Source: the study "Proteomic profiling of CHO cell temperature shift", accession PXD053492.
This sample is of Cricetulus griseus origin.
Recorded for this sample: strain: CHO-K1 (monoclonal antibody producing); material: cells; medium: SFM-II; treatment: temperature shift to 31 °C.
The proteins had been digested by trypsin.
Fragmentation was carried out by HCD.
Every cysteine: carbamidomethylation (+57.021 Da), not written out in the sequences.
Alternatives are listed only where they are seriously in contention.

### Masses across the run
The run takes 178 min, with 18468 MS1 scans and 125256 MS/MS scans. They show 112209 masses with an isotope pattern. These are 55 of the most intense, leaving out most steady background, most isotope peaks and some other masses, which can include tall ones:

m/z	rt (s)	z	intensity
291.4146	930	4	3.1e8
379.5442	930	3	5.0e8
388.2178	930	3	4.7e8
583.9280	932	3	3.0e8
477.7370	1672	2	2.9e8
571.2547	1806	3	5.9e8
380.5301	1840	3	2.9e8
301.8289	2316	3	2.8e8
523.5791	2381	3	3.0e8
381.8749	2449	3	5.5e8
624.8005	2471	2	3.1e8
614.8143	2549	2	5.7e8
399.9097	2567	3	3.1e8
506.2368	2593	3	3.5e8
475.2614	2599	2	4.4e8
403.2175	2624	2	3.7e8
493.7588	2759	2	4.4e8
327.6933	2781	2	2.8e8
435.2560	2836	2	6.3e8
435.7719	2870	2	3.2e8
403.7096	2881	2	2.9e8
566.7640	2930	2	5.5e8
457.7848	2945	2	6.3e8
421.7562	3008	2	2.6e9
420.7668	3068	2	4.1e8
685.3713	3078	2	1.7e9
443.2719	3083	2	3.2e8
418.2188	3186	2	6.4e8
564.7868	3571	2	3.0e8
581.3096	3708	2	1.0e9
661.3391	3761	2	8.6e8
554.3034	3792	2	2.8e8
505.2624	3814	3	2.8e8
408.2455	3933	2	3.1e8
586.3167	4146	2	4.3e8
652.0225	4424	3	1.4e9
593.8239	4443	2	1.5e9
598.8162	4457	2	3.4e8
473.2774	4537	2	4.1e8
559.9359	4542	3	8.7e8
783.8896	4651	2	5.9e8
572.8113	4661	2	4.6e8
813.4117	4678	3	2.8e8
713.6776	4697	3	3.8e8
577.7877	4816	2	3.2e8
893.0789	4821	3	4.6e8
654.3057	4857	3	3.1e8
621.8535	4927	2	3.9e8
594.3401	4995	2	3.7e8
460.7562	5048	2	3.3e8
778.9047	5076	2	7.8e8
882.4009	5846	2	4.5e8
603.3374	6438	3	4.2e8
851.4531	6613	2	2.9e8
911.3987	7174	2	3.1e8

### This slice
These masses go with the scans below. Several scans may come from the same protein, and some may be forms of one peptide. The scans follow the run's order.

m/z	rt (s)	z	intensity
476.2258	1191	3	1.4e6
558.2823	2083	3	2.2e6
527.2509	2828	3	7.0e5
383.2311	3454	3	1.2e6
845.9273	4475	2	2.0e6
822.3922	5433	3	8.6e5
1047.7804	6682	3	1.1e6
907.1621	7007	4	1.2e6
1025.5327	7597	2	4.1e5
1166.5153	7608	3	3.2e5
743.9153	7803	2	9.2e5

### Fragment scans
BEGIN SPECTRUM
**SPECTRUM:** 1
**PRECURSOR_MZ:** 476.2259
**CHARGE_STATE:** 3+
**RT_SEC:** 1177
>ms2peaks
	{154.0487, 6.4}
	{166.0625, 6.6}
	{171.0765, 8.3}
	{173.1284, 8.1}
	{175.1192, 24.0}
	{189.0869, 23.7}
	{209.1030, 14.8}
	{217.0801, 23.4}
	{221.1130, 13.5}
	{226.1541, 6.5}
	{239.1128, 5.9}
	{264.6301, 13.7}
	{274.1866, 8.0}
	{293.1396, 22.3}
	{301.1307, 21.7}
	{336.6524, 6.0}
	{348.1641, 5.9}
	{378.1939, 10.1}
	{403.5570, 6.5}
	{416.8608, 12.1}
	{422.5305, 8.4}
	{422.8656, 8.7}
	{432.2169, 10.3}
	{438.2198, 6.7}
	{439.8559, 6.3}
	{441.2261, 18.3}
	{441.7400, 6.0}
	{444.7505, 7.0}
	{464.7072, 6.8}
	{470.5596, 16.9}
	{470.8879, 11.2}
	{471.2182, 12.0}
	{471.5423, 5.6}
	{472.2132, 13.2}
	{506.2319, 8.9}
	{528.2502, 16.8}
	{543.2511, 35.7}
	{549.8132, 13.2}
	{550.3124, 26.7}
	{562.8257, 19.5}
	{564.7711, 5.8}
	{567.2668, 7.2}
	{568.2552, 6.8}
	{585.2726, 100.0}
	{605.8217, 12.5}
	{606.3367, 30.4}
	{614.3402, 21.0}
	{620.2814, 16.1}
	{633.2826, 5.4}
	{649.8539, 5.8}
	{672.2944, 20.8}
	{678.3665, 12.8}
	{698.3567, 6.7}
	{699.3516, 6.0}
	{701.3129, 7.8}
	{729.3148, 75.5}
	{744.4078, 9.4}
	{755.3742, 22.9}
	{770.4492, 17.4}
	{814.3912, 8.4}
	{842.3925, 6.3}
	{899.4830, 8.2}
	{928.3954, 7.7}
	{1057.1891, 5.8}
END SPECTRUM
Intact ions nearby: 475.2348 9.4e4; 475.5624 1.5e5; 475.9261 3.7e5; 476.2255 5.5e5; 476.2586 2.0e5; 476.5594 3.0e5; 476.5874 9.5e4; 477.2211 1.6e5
Top candidate: DREAAEGLGSHER (very strong)
Assigned peaks:
175.1192 y1
441.2261 y3
221.1130 y3^2+
528.2502 y4
264.6301 y4^2+
585.2726 y5
293.1396 y5^2+
698.3567 y6
755.3742 y7
378.1939 y7^2+
472.2132 b4
543.2511 b5
672.2944 b6
336.6524 b6^2+
729.3148 b7
842.3925 b8
567.2668 y5-H2O

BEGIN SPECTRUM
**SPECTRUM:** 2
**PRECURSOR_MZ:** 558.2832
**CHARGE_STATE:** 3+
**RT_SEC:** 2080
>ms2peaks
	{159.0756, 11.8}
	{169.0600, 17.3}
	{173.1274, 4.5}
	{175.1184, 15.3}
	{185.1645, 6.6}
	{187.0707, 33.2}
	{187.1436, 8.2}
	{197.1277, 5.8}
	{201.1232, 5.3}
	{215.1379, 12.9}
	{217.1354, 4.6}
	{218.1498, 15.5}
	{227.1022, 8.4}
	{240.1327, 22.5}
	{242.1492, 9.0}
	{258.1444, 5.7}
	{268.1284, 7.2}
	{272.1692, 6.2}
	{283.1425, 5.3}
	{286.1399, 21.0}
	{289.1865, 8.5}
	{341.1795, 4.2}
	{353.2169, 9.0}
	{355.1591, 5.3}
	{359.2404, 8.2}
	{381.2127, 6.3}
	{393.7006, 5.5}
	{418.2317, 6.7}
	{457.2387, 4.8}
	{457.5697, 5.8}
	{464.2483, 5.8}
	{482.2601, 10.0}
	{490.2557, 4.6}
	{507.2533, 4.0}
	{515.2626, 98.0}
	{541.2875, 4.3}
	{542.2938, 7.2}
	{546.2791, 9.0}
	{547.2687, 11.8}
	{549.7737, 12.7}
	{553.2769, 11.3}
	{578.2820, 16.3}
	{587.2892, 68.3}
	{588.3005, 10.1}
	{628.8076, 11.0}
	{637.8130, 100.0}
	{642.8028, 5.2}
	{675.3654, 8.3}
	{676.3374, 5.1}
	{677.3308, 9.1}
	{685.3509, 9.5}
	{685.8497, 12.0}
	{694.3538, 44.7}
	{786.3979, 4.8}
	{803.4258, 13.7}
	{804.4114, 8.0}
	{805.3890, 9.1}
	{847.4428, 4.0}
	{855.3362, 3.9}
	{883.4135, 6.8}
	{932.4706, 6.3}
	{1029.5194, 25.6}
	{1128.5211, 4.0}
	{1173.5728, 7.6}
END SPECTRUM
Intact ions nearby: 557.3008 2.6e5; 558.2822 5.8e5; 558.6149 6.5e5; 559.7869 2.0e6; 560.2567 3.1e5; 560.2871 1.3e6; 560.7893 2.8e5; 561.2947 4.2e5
Top candidate: EGVLTGSPEQKEEAAK (very strong)
Assigned peaks:
218.1498 y2
289.1865 y3
418.2317 y4
547.2687 y5
675.3654 y6
803.4258 y7
932.4706 y8
1029.5194 y9
515.2626 y9^2+
1173.5728 y11
587.2892 y11^2+
637.8130 y12^2+
694.3538 y13^2+
187.0707 b2
286.1399 b3
201.1232 y2-NH3
786.3979 y7-NH3
393.7006 y7-NH3^2+
549.7737 y10-H2O^2+
578.2820 y11-H2O^2+
628.8076 y12-H2O^2+
685.3509 y13-H2O^2+
169.0600 b2-H2O
268.1284 b3-H2O
381.2127 b4-H2O
482.2601 b5-H2O
159.0756 a2
258.1444 a3
187.1436 int LT-CO
197.1277 int LT-H2O
215.1379 int LT
227.1022 int PE
355.1591 int PEQ
685.8497 y13-H2O^2+ isotope

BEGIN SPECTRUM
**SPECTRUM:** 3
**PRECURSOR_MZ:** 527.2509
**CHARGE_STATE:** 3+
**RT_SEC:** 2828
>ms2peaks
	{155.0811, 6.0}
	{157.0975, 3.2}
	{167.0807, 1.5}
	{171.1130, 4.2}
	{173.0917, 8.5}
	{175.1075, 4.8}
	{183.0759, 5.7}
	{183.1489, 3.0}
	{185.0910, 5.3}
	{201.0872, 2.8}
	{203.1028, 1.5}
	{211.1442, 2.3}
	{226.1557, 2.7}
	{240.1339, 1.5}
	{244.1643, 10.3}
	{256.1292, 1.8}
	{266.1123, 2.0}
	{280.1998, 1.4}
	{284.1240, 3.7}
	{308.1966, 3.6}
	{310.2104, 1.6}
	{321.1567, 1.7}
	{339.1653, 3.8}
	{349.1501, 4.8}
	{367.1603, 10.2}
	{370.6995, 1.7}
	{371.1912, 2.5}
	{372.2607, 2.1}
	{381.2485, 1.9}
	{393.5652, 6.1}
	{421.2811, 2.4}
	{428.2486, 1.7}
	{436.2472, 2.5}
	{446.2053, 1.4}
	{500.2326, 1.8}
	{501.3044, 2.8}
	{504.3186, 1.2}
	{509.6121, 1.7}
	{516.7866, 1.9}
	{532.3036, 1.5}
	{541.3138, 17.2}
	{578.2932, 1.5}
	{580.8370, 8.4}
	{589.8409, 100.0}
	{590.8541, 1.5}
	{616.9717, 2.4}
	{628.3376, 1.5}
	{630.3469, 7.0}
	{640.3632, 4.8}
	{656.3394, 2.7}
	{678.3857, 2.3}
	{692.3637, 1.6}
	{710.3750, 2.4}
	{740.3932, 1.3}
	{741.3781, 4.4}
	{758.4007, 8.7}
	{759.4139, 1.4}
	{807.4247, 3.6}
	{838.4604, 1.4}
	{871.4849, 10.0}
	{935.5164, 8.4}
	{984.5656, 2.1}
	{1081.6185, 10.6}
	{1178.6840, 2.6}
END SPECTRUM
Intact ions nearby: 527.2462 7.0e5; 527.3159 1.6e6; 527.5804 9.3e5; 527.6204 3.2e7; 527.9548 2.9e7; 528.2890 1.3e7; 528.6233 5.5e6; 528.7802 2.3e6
Top candidate: GPVQEDM(+15.99)EIQVYR (very weak)
Assigned peaks:
678.3857 y5
807.4247 y6
155.0811 b2
321.1567 y2-NH3
226.1557 a3
Apparently also in the isolation window: EATTPPIIQEEKPK (3+, m/z 527.62): b2 201.0872, y2 244.1643, y3 372.2607, b5 500.2326, y4 501.3044, y5 630.3469, b7 710.3750, y6 758.4007, y7 871.4849, y8 984.5656, y9 1081.6185, y10 1178.6840

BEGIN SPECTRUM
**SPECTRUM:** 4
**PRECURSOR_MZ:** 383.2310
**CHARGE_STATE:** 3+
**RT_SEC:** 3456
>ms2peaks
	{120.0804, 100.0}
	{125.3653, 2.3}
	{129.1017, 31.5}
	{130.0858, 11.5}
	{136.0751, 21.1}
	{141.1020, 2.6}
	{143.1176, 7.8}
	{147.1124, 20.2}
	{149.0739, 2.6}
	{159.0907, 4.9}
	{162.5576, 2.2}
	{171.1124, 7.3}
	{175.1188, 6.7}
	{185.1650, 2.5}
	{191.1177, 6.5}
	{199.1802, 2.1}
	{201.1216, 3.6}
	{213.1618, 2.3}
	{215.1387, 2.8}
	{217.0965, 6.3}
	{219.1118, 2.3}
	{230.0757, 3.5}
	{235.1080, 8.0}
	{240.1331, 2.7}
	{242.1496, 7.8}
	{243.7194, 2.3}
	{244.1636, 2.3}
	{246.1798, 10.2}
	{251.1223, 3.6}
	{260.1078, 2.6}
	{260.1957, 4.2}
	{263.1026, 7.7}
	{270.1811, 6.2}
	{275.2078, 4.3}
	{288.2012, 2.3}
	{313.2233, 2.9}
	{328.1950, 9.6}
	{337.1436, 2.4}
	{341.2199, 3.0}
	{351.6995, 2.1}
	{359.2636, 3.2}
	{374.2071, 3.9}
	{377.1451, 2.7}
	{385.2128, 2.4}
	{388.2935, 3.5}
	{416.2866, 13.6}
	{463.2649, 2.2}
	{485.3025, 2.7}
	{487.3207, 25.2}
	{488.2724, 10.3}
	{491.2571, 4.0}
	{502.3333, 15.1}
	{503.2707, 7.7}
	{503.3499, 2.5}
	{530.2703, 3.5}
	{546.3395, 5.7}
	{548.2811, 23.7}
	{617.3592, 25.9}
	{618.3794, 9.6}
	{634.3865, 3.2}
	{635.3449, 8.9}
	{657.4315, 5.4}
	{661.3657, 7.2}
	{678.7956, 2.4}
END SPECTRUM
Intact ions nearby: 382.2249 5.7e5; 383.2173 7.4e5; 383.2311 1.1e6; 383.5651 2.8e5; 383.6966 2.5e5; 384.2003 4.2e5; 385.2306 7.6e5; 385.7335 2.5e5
Top candidate: KGAAYGLAGLVK (very strong)
Assigned peaks:
147.1124 y1
246.1798 y2
359.2636 y3
416.2866 y4
487.3207 y5
244.1636 y5^2+
657.4315 y7
328.1950 b4
491.2571 b5
548.2811 b6
661.3657 b7
129.1017 y1-H2O
130.0858 y1-NH3
240.1331 b3-NH3
120.0804 b3-H2O^2+
530.2703 b6-H2O
463.2649 a5
143.1176 int GL-CO
171.1124 int GL
235.1080 int AY
242.1496 int GLA
270.1811 int GLV
136.0751 Imm-Y

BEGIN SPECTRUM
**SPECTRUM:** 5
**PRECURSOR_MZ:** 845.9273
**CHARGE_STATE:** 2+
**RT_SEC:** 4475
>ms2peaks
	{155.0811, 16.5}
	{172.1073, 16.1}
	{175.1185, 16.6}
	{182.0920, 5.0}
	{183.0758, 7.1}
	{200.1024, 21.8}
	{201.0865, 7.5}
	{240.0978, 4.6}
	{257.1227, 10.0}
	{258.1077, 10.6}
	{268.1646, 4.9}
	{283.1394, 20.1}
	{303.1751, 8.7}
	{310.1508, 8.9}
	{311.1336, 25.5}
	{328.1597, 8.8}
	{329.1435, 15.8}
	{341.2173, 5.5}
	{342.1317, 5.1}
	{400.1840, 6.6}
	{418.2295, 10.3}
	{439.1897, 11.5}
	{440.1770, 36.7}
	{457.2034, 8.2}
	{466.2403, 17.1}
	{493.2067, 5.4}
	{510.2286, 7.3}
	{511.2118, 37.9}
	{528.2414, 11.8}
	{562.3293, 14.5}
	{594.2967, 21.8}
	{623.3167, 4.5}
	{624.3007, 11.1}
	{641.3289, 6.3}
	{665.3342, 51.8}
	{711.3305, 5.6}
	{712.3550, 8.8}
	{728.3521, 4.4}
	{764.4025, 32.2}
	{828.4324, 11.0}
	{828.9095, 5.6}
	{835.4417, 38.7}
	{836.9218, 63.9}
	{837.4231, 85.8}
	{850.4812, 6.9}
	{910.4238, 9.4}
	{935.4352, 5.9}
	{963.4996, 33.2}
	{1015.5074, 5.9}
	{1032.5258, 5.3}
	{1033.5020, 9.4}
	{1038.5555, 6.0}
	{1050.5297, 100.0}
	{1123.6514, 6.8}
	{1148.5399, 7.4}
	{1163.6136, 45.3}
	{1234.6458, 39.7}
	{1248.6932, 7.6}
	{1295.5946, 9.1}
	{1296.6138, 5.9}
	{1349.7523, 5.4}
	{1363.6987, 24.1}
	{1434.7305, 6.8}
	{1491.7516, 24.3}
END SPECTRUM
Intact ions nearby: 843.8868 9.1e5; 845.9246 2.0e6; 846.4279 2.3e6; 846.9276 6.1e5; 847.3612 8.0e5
Top candidate: QAGAEALSQAVAQYQR (very strong)
Assigned peaks:
175.1185 y1
303.1751 y2
466.2403 y3
594.2967 y4
665.3342 y5
764.4025 y6
835.4417 y7
963.4996 y8
1050.5297 y9
1163.6136 y10
1234.6458 y11
1363.6987 y12
1434.7305 y13
1491.7516 y14
200.1024 b2
257.1227 b3
328.1597 b4
457.2034 b5
528.2414 b6
641.3289 b7
728.3521 b8
1032.5258 y9-H2O
1033.5020 y9-NH3
182.0920 b2-H2O
183.0758 b2-NH3
240.0978 b3-NH3
310.1508 b4-H2O
311.1336 b4-NH3
439.1897 b5-H2O
440.1770 b5-NH3
510.2286 b6-H2O
511.2118 b6-NH3
623.3167 b7-H2O
624.3007 b7-NH3
711.3305 b8-NH3
910.4238 b10-NH3
172.1073 a2
836.9218 parent-H2O^2+
201.0865 int AE
258.1077 int GAE
329.1435 int AGAE
837.4231 parent-H2O^2+ isotope

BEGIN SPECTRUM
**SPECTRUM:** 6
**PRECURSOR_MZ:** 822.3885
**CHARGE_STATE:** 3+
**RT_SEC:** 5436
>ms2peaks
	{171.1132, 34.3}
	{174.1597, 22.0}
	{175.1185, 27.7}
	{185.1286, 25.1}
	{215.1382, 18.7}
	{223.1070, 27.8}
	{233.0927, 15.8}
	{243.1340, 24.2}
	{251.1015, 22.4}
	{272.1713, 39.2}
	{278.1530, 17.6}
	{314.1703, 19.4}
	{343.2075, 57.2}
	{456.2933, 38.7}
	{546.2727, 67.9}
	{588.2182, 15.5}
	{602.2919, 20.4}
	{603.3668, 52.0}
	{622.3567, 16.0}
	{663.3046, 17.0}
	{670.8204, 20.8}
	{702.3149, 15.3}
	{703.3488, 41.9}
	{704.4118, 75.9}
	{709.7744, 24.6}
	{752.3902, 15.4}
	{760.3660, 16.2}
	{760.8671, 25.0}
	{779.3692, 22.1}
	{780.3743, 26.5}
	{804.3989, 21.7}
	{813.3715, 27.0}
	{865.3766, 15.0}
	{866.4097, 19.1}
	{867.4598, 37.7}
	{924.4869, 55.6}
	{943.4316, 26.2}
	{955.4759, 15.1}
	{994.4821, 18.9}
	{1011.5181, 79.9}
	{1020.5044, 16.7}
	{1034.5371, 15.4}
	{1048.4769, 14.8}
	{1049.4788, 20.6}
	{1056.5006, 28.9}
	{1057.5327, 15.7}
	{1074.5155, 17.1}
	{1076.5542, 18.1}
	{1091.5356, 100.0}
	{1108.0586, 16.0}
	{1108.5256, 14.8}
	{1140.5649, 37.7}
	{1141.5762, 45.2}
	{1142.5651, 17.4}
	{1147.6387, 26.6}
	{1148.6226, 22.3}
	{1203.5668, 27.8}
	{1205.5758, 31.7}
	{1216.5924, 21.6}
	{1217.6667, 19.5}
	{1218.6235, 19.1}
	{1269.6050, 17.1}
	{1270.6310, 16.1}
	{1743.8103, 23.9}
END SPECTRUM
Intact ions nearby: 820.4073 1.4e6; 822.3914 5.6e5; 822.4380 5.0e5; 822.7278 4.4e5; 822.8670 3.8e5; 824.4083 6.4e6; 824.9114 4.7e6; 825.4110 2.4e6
Top candidate: YSETLKPDN(+0.98)FEESGYTFIAPR (moderate); else YSETLKPDNFEESGYTFIAPR at M+1 (very weak)
A deamidated peptide is hard to tell from a heavier isotope of the unmodified one.
Assigned peaks (top candidate):
175.1185 y1
272.1713 y2
343.2075 y3
456.2933 y4
603.3668 y5
704.4118 y6
867.4598 y7
924.4869 y8
1011.5181 y9
1140.5649 y10
1269.6050 y11
1743.8103 y15
251.1015 b2
1049.4788 b9
663.3046 b11^2+
994.4821 y9-NH3
233.0927 b2-H2O
223.1070 a2
1141.5762 y10 isotope

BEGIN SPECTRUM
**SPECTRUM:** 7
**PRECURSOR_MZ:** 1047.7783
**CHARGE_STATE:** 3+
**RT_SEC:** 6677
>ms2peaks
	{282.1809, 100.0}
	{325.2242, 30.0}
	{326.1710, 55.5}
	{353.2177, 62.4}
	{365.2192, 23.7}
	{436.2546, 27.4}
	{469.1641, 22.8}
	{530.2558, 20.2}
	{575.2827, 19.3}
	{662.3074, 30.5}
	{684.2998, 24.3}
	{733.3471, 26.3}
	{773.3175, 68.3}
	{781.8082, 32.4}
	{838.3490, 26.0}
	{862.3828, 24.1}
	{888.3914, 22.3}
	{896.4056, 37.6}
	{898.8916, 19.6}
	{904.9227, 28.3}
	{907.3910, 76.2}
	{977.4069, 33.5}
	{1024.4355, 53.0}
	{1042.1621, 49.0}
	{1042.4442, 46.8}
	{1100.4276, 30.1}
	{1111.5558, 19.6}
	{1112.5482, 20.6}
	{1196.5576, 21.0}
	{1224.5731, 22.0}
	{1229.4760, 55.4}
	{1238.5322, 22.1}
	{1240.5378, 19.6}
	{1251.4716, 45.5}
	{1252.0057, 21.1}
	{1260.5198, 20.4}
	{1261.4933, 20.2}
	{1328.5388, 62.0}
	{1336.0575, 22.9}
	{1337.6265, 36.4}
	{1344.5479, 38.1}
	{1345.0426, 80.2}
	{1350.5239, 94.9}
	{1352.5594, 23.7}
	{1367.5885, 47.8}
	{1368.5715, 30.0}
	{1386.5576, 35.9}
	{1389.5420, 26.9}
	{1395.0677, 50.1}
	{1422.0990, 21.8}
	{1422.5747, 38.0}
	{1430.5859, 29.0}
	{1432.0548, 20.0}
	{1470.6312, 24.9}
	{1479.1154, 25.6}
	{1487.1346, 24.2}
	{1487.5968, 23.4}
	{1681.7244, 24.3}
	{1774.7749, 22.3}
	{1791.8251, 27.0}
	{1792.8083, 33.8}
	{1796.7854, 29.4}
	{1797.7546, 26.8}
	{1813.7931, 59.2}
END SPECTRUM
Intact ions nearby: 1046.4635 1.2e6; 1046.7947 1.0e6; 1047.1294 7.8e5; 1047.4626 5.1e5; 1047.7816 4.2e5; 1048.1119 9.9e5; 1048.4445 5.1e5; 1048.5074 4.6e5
Top candidate: APLATGEDDDDEVPDLVENFDEASKNEAN with a sodium ion in place of a proton (+21.982 Da); the site is not settled (strong)
Assigned peaks:
575.2827 y5
662.3074 y6
733.3471 y7
862.3828 y8
977.4069 y9
1238.5322 y11
1367.5885 y12
684.2998 y12^2+
1791.8251 y16
896.4056 y16^2+
1344.5479 y24^2+
1395.0677 y25^2+
1430.5859 y26^2+
1487.1346 y27^2+
282.1809 b3
353.2177 b4
1100.4276 b11
1251.4716 b12
1350.5239 b13
1774.7749 b17
1386.5576 y25-NH3^2+
436.2546 b5-H2O
325.2242 a4
326.1710 int PDL
1345.0426 y24^2+ isotope

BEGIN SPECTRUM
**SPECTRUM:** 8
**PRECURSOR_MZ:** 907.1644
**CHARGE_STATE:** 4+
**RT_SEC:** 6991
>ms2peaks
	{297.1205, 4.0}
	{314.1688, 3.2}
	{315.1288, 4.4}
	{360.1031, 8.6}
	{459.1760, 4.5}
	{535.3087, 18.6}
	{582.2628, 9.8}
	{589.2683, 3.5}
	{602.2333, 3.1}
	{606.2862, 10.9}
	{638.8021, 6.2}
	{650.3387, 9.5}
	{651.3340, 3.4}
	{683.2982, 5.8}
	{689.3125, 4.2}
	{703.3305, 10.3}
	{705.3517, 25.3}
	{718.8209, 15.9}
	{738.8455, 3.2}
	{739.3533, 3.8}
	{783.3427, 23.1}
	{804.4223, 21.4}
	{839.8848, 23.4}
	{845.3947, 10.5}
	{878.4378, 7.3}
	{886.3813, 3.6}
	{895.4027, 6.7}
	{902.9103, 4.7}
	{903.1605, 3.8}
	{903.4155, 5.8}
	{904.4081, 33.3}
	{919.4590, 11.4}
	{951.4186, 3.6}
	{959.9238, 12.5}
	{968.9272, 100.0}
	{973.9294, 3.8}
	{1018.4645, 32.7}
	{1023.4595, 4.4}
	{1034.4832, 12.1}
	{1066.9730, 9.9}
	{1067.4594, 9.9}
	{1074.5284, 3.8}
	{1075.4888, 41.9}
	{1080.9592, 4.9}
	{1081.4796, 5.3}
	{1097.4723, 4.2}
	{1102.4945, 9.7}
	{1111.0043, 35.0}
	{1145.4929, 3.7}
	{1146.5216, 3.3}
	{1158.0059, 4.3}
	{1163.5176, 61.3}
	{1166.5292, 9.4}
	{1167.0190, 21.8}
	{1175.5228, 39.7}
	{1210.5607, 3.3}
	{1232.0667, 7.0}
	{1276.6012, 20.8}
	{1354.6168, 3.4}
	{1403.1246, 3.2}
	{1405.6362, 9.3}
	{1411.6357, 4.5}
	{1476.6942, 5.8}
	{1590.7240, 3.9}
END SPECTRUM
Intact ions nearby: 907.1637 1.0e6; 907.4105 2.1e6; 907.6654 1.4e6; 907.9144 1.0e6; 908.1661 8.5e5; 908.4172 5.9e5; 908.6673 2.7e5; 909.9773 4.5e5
Top candidate: KADYQVVDDEIEANVEEIEANEEDIDDGFRR (very strong)
Assigned peaks:
535.3087 y4
650.3387 y5
878.4378 y7
683.2982 y11^2+
718.8209 y12^2+
783.3427 y13^2+
839.8848 y14^2+
904.4081 y15^2+
968.9272 y16^2+
1018.4645 y17^2+
1075.4888 y18^2+
1111.0043 y19^2+
1175.5228 y20^2+
1232.0667 y21^2+
1411.6357 y24^2+
1166.5292 y30^3+
606.2862 b5
705.3517 b6
804.4223 b7
919.4590 b8
1034.4832 b9
1163.5176 b10
582.2628 b10^2+
1276.6012 b11
638.8021 b11^2+
1405.6362 b12
703.3305 b12^2+
1476.6942 b13
738.8455 b13^2+
1590.7240 b14
845.3947 b15^2+
895.4027 y15-H2O^2+
959.9238 y16-H2O^2+
1066.9730 y18-NH3^2+
1102.4945 y19-NH3^2+
1167.0190 y20-NH3^2+
589.2683 b5-NH3
1145.4929 b10-H2O
902.9103 parent-NH3^4+
297.1205 int EAN-H2O
314.1688 int VVD
315.1288 int EAN
360.1031 int DDE
739.3533 b13^2+ isotope
903.1605 parent-NH3^4+ isotope
903.4155 parent-NH3^4+ 2nd isotope

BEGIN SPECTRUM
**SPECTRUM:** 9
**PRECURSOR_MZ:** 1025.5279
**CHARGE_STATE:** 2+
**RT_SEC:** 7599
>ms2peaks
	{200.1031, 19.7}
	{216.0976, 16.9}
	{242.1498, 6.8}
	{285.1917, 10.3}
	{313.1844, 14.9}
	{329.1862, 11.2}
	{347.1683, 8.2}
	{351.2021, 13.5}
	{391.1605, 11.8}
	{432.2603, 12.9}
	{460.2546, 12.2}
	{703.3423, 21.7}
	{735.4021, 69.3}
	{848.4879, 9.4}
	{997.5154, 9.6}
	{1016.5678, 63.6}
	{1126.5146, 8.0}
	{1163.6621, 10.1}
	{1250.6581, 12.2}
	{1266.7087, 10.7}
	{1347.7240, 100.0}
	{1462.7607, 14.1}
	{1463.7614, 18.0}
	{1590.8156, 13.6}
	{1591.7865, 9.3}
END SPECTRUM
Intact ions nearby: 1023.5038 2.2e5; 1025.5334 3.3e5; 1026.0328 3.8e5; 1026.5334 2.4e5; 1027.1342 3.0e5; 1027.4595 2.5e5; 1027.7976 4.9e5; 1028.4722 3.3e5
Top candidate: AGALFQDPSFPALPSSLGFK (very strong)
Assigned peaks:
351.2021 y3
735.4021 y7
848.4879 y8
1016.5678 y10
1163.6621 y11
1250.6581 y12
1347.7240 y13
1462.7607 y14
1590.8156 y15
200.1031 b3
313.1844 b4
460.2546 b5
703.3423 b7
285.1917 a4
432.2603 a5
242.1498 int GAL
391.1605 int FQD
1463.7614 y14 isotope

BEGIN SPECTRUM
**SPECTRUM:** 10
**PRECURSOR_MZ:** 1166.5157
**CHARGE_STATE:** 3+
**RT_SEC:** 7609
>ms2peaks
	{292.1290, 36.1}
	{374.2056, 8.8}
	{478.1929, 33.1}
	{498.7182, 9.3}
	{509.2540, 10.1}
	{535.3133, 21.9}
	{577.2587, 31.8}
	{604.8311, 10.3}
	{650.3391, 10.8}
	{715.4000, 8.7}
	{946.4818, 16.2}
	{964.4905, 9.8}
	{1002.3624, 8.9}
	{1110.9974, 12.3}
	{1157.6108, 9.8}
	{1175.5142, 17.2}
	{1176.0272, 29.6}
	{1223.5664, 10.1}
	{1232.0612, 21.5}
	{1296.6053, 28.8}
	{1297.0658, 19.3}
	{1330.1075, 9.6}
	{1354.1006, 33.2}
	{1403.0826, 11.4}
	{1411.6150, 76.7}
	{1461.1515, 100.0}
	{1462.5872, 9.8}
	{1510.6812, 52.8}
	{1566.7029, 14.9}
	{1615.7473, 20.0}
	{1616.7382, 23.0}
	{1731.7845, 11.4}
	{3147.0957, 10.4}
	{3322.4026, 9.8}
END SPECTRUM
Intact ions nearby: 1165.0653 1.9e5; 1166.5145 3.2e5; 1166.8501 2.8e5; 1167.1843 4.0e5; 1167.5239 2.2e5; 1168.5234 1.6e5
Relative to scan 8, the neutral mass is about 128.10 Da lighter. Shared peaks include that scan's y4, y5, y19^2+, y20^2+, y21^2+ and y24^2+. Moved by the same mass: scan 8's b5 to 478.1929 (b4 here), b6 to 577.2587 (b5 here).
Top candidate: ADYQVVDDEIEANVEEIEANEEDIDDGFRR (strong)
Assigned peaks:
535.3133 y4
650.3391 y5
1110.9974 y19^2+
1175.5142 y20^2+
1232.0612 y21^2+
1296.6053 y22^2+
1354.1006 y23^2+
1411.6150 y24^2+
1461.1515 y25^2+
1510.6812 y26^2+
478.1929 b4
577.2587 b5
1223.5664 y21-NH3^2+
1403.0826 y24-NH3^2+
292.1290 int YQ

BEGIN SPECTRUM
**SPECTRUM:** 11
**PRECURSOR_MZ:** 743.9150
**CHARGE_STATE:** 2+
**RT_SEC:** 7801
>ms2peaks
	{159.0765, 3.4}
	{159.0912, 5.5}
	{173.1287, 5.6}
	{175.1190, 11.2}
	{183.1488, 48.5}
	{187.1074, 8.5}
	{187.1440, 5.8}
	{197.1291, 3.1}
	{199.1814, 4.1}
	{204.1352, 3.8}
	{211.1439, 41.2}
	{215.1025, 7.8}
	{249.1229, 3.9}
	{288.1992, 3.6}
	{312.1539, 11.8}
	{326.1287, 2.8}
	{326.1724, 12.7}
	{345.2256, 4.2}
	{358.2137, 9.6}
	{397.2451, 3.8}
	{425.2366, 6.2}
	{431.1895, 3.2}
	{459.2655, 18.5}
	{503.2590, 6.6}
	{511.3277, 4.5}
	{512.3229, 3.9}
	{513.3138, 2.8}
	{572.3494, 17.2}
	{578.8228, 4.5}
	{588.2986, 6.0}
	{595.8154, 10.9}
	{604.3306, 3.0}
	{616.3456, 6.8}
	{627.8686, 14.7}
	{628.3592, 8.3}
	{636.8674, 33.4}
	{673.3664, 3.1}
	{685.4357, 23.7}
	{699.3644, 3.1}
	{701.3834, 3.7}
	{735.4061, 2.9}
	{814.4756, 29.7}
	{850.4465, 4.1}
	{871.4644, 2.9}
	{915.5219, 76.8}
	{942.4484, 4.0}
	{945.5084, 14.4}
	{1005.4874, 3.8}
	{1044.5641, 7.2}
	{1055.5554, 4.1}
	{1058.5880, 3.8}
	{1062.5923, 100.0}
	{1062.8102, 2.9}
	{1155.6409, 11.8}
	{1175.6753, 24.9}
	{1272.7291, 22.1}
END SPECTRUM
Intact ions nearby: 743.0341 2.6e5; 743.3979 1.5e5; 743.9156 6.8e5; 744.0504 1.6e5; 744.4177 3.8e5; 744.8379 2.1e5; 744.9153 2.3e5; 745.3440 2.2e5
Top candidate: VDPLFTELLNGIR (very strong)
Assigned peaks:
175.1190 y1
288.1992 y2
345.2256 y3
459.2655 y4
572.3494 y5
685.4357 y6
814.4756 y7
915.5219 y8
1062.5923 y9
1175.6753 y10
1272.7291 y11
636.8674 y11^2+
215.1025 b2
312.1539 b3
425.2366 b4
627.8686 y11-H2O^2+
628.3592 y11-NH3^2+
187.1074 a2
397.2451 a4
735.4061 parent-NH3^2+
183.1488 int PL-CO
211.1439 int PL
249.1229 int FT
326.1724 int DPL
358.2137 int PLF
588.2986 int PLFTE
701.3834 int PLFTEL

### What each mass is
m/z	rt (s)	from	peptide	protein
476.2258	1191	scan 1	DREAAEGLGSHER	Capn2
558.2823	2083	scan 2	EGVLTGSPEQKEEAAK	Gcn1
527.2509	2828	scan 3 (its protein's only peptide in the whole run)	GPVQEDM(+15.99)EIQVYR (only a guess)	Adamts13, if the peptide is right (rests on one peptide)
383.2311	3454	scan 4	KGAAYGLAGLVK	Gcn1
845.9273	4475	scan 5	QAGAEALSQAVAQYQR	Gcn1
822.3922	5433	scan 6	YSETLKPDN(+0.98)FEESGYTFIAPR (uncertain)	Cacna2d1
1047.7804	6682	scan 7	APLATGEDDDDEVPDLVENFDEASKNEAN and a sodium ion in place of a proton (+21.982 Da), position not fixed by the fragments	Transcription factor BTF3 (A0A8C2LNH2)
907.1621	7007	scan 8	KADYQVVDDEIEANVEEIEANEEDIDDGFRR	Capn2
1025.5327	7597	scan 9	AGALFQDPSFPALPSSLGFK	Capn2
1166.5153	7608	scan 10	ADYQVVDDEIEANVEEIEANEEDIDDGFRR	Capn2
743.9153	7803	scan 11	VDPLFTELLNGIR	Gcn1

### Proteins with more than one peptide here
- Scans 1, 8, 9 and 10: 4 peptides of Calpain-2 catalytic subunit (Capn2, A0A9J7GZ09). These scans cover residues 11-23, 42-61 and 506-536 of its 705 residues.
- Scans 2, 4, 5 and 11: 4 peptides of Stalled ribosome sensor GCN1 (Gcn1, A0A8C2LJ24). These scans cover residues 1178-1193, 1396-1407, 2271-2286 and 2382-2394 of its 2672 residues.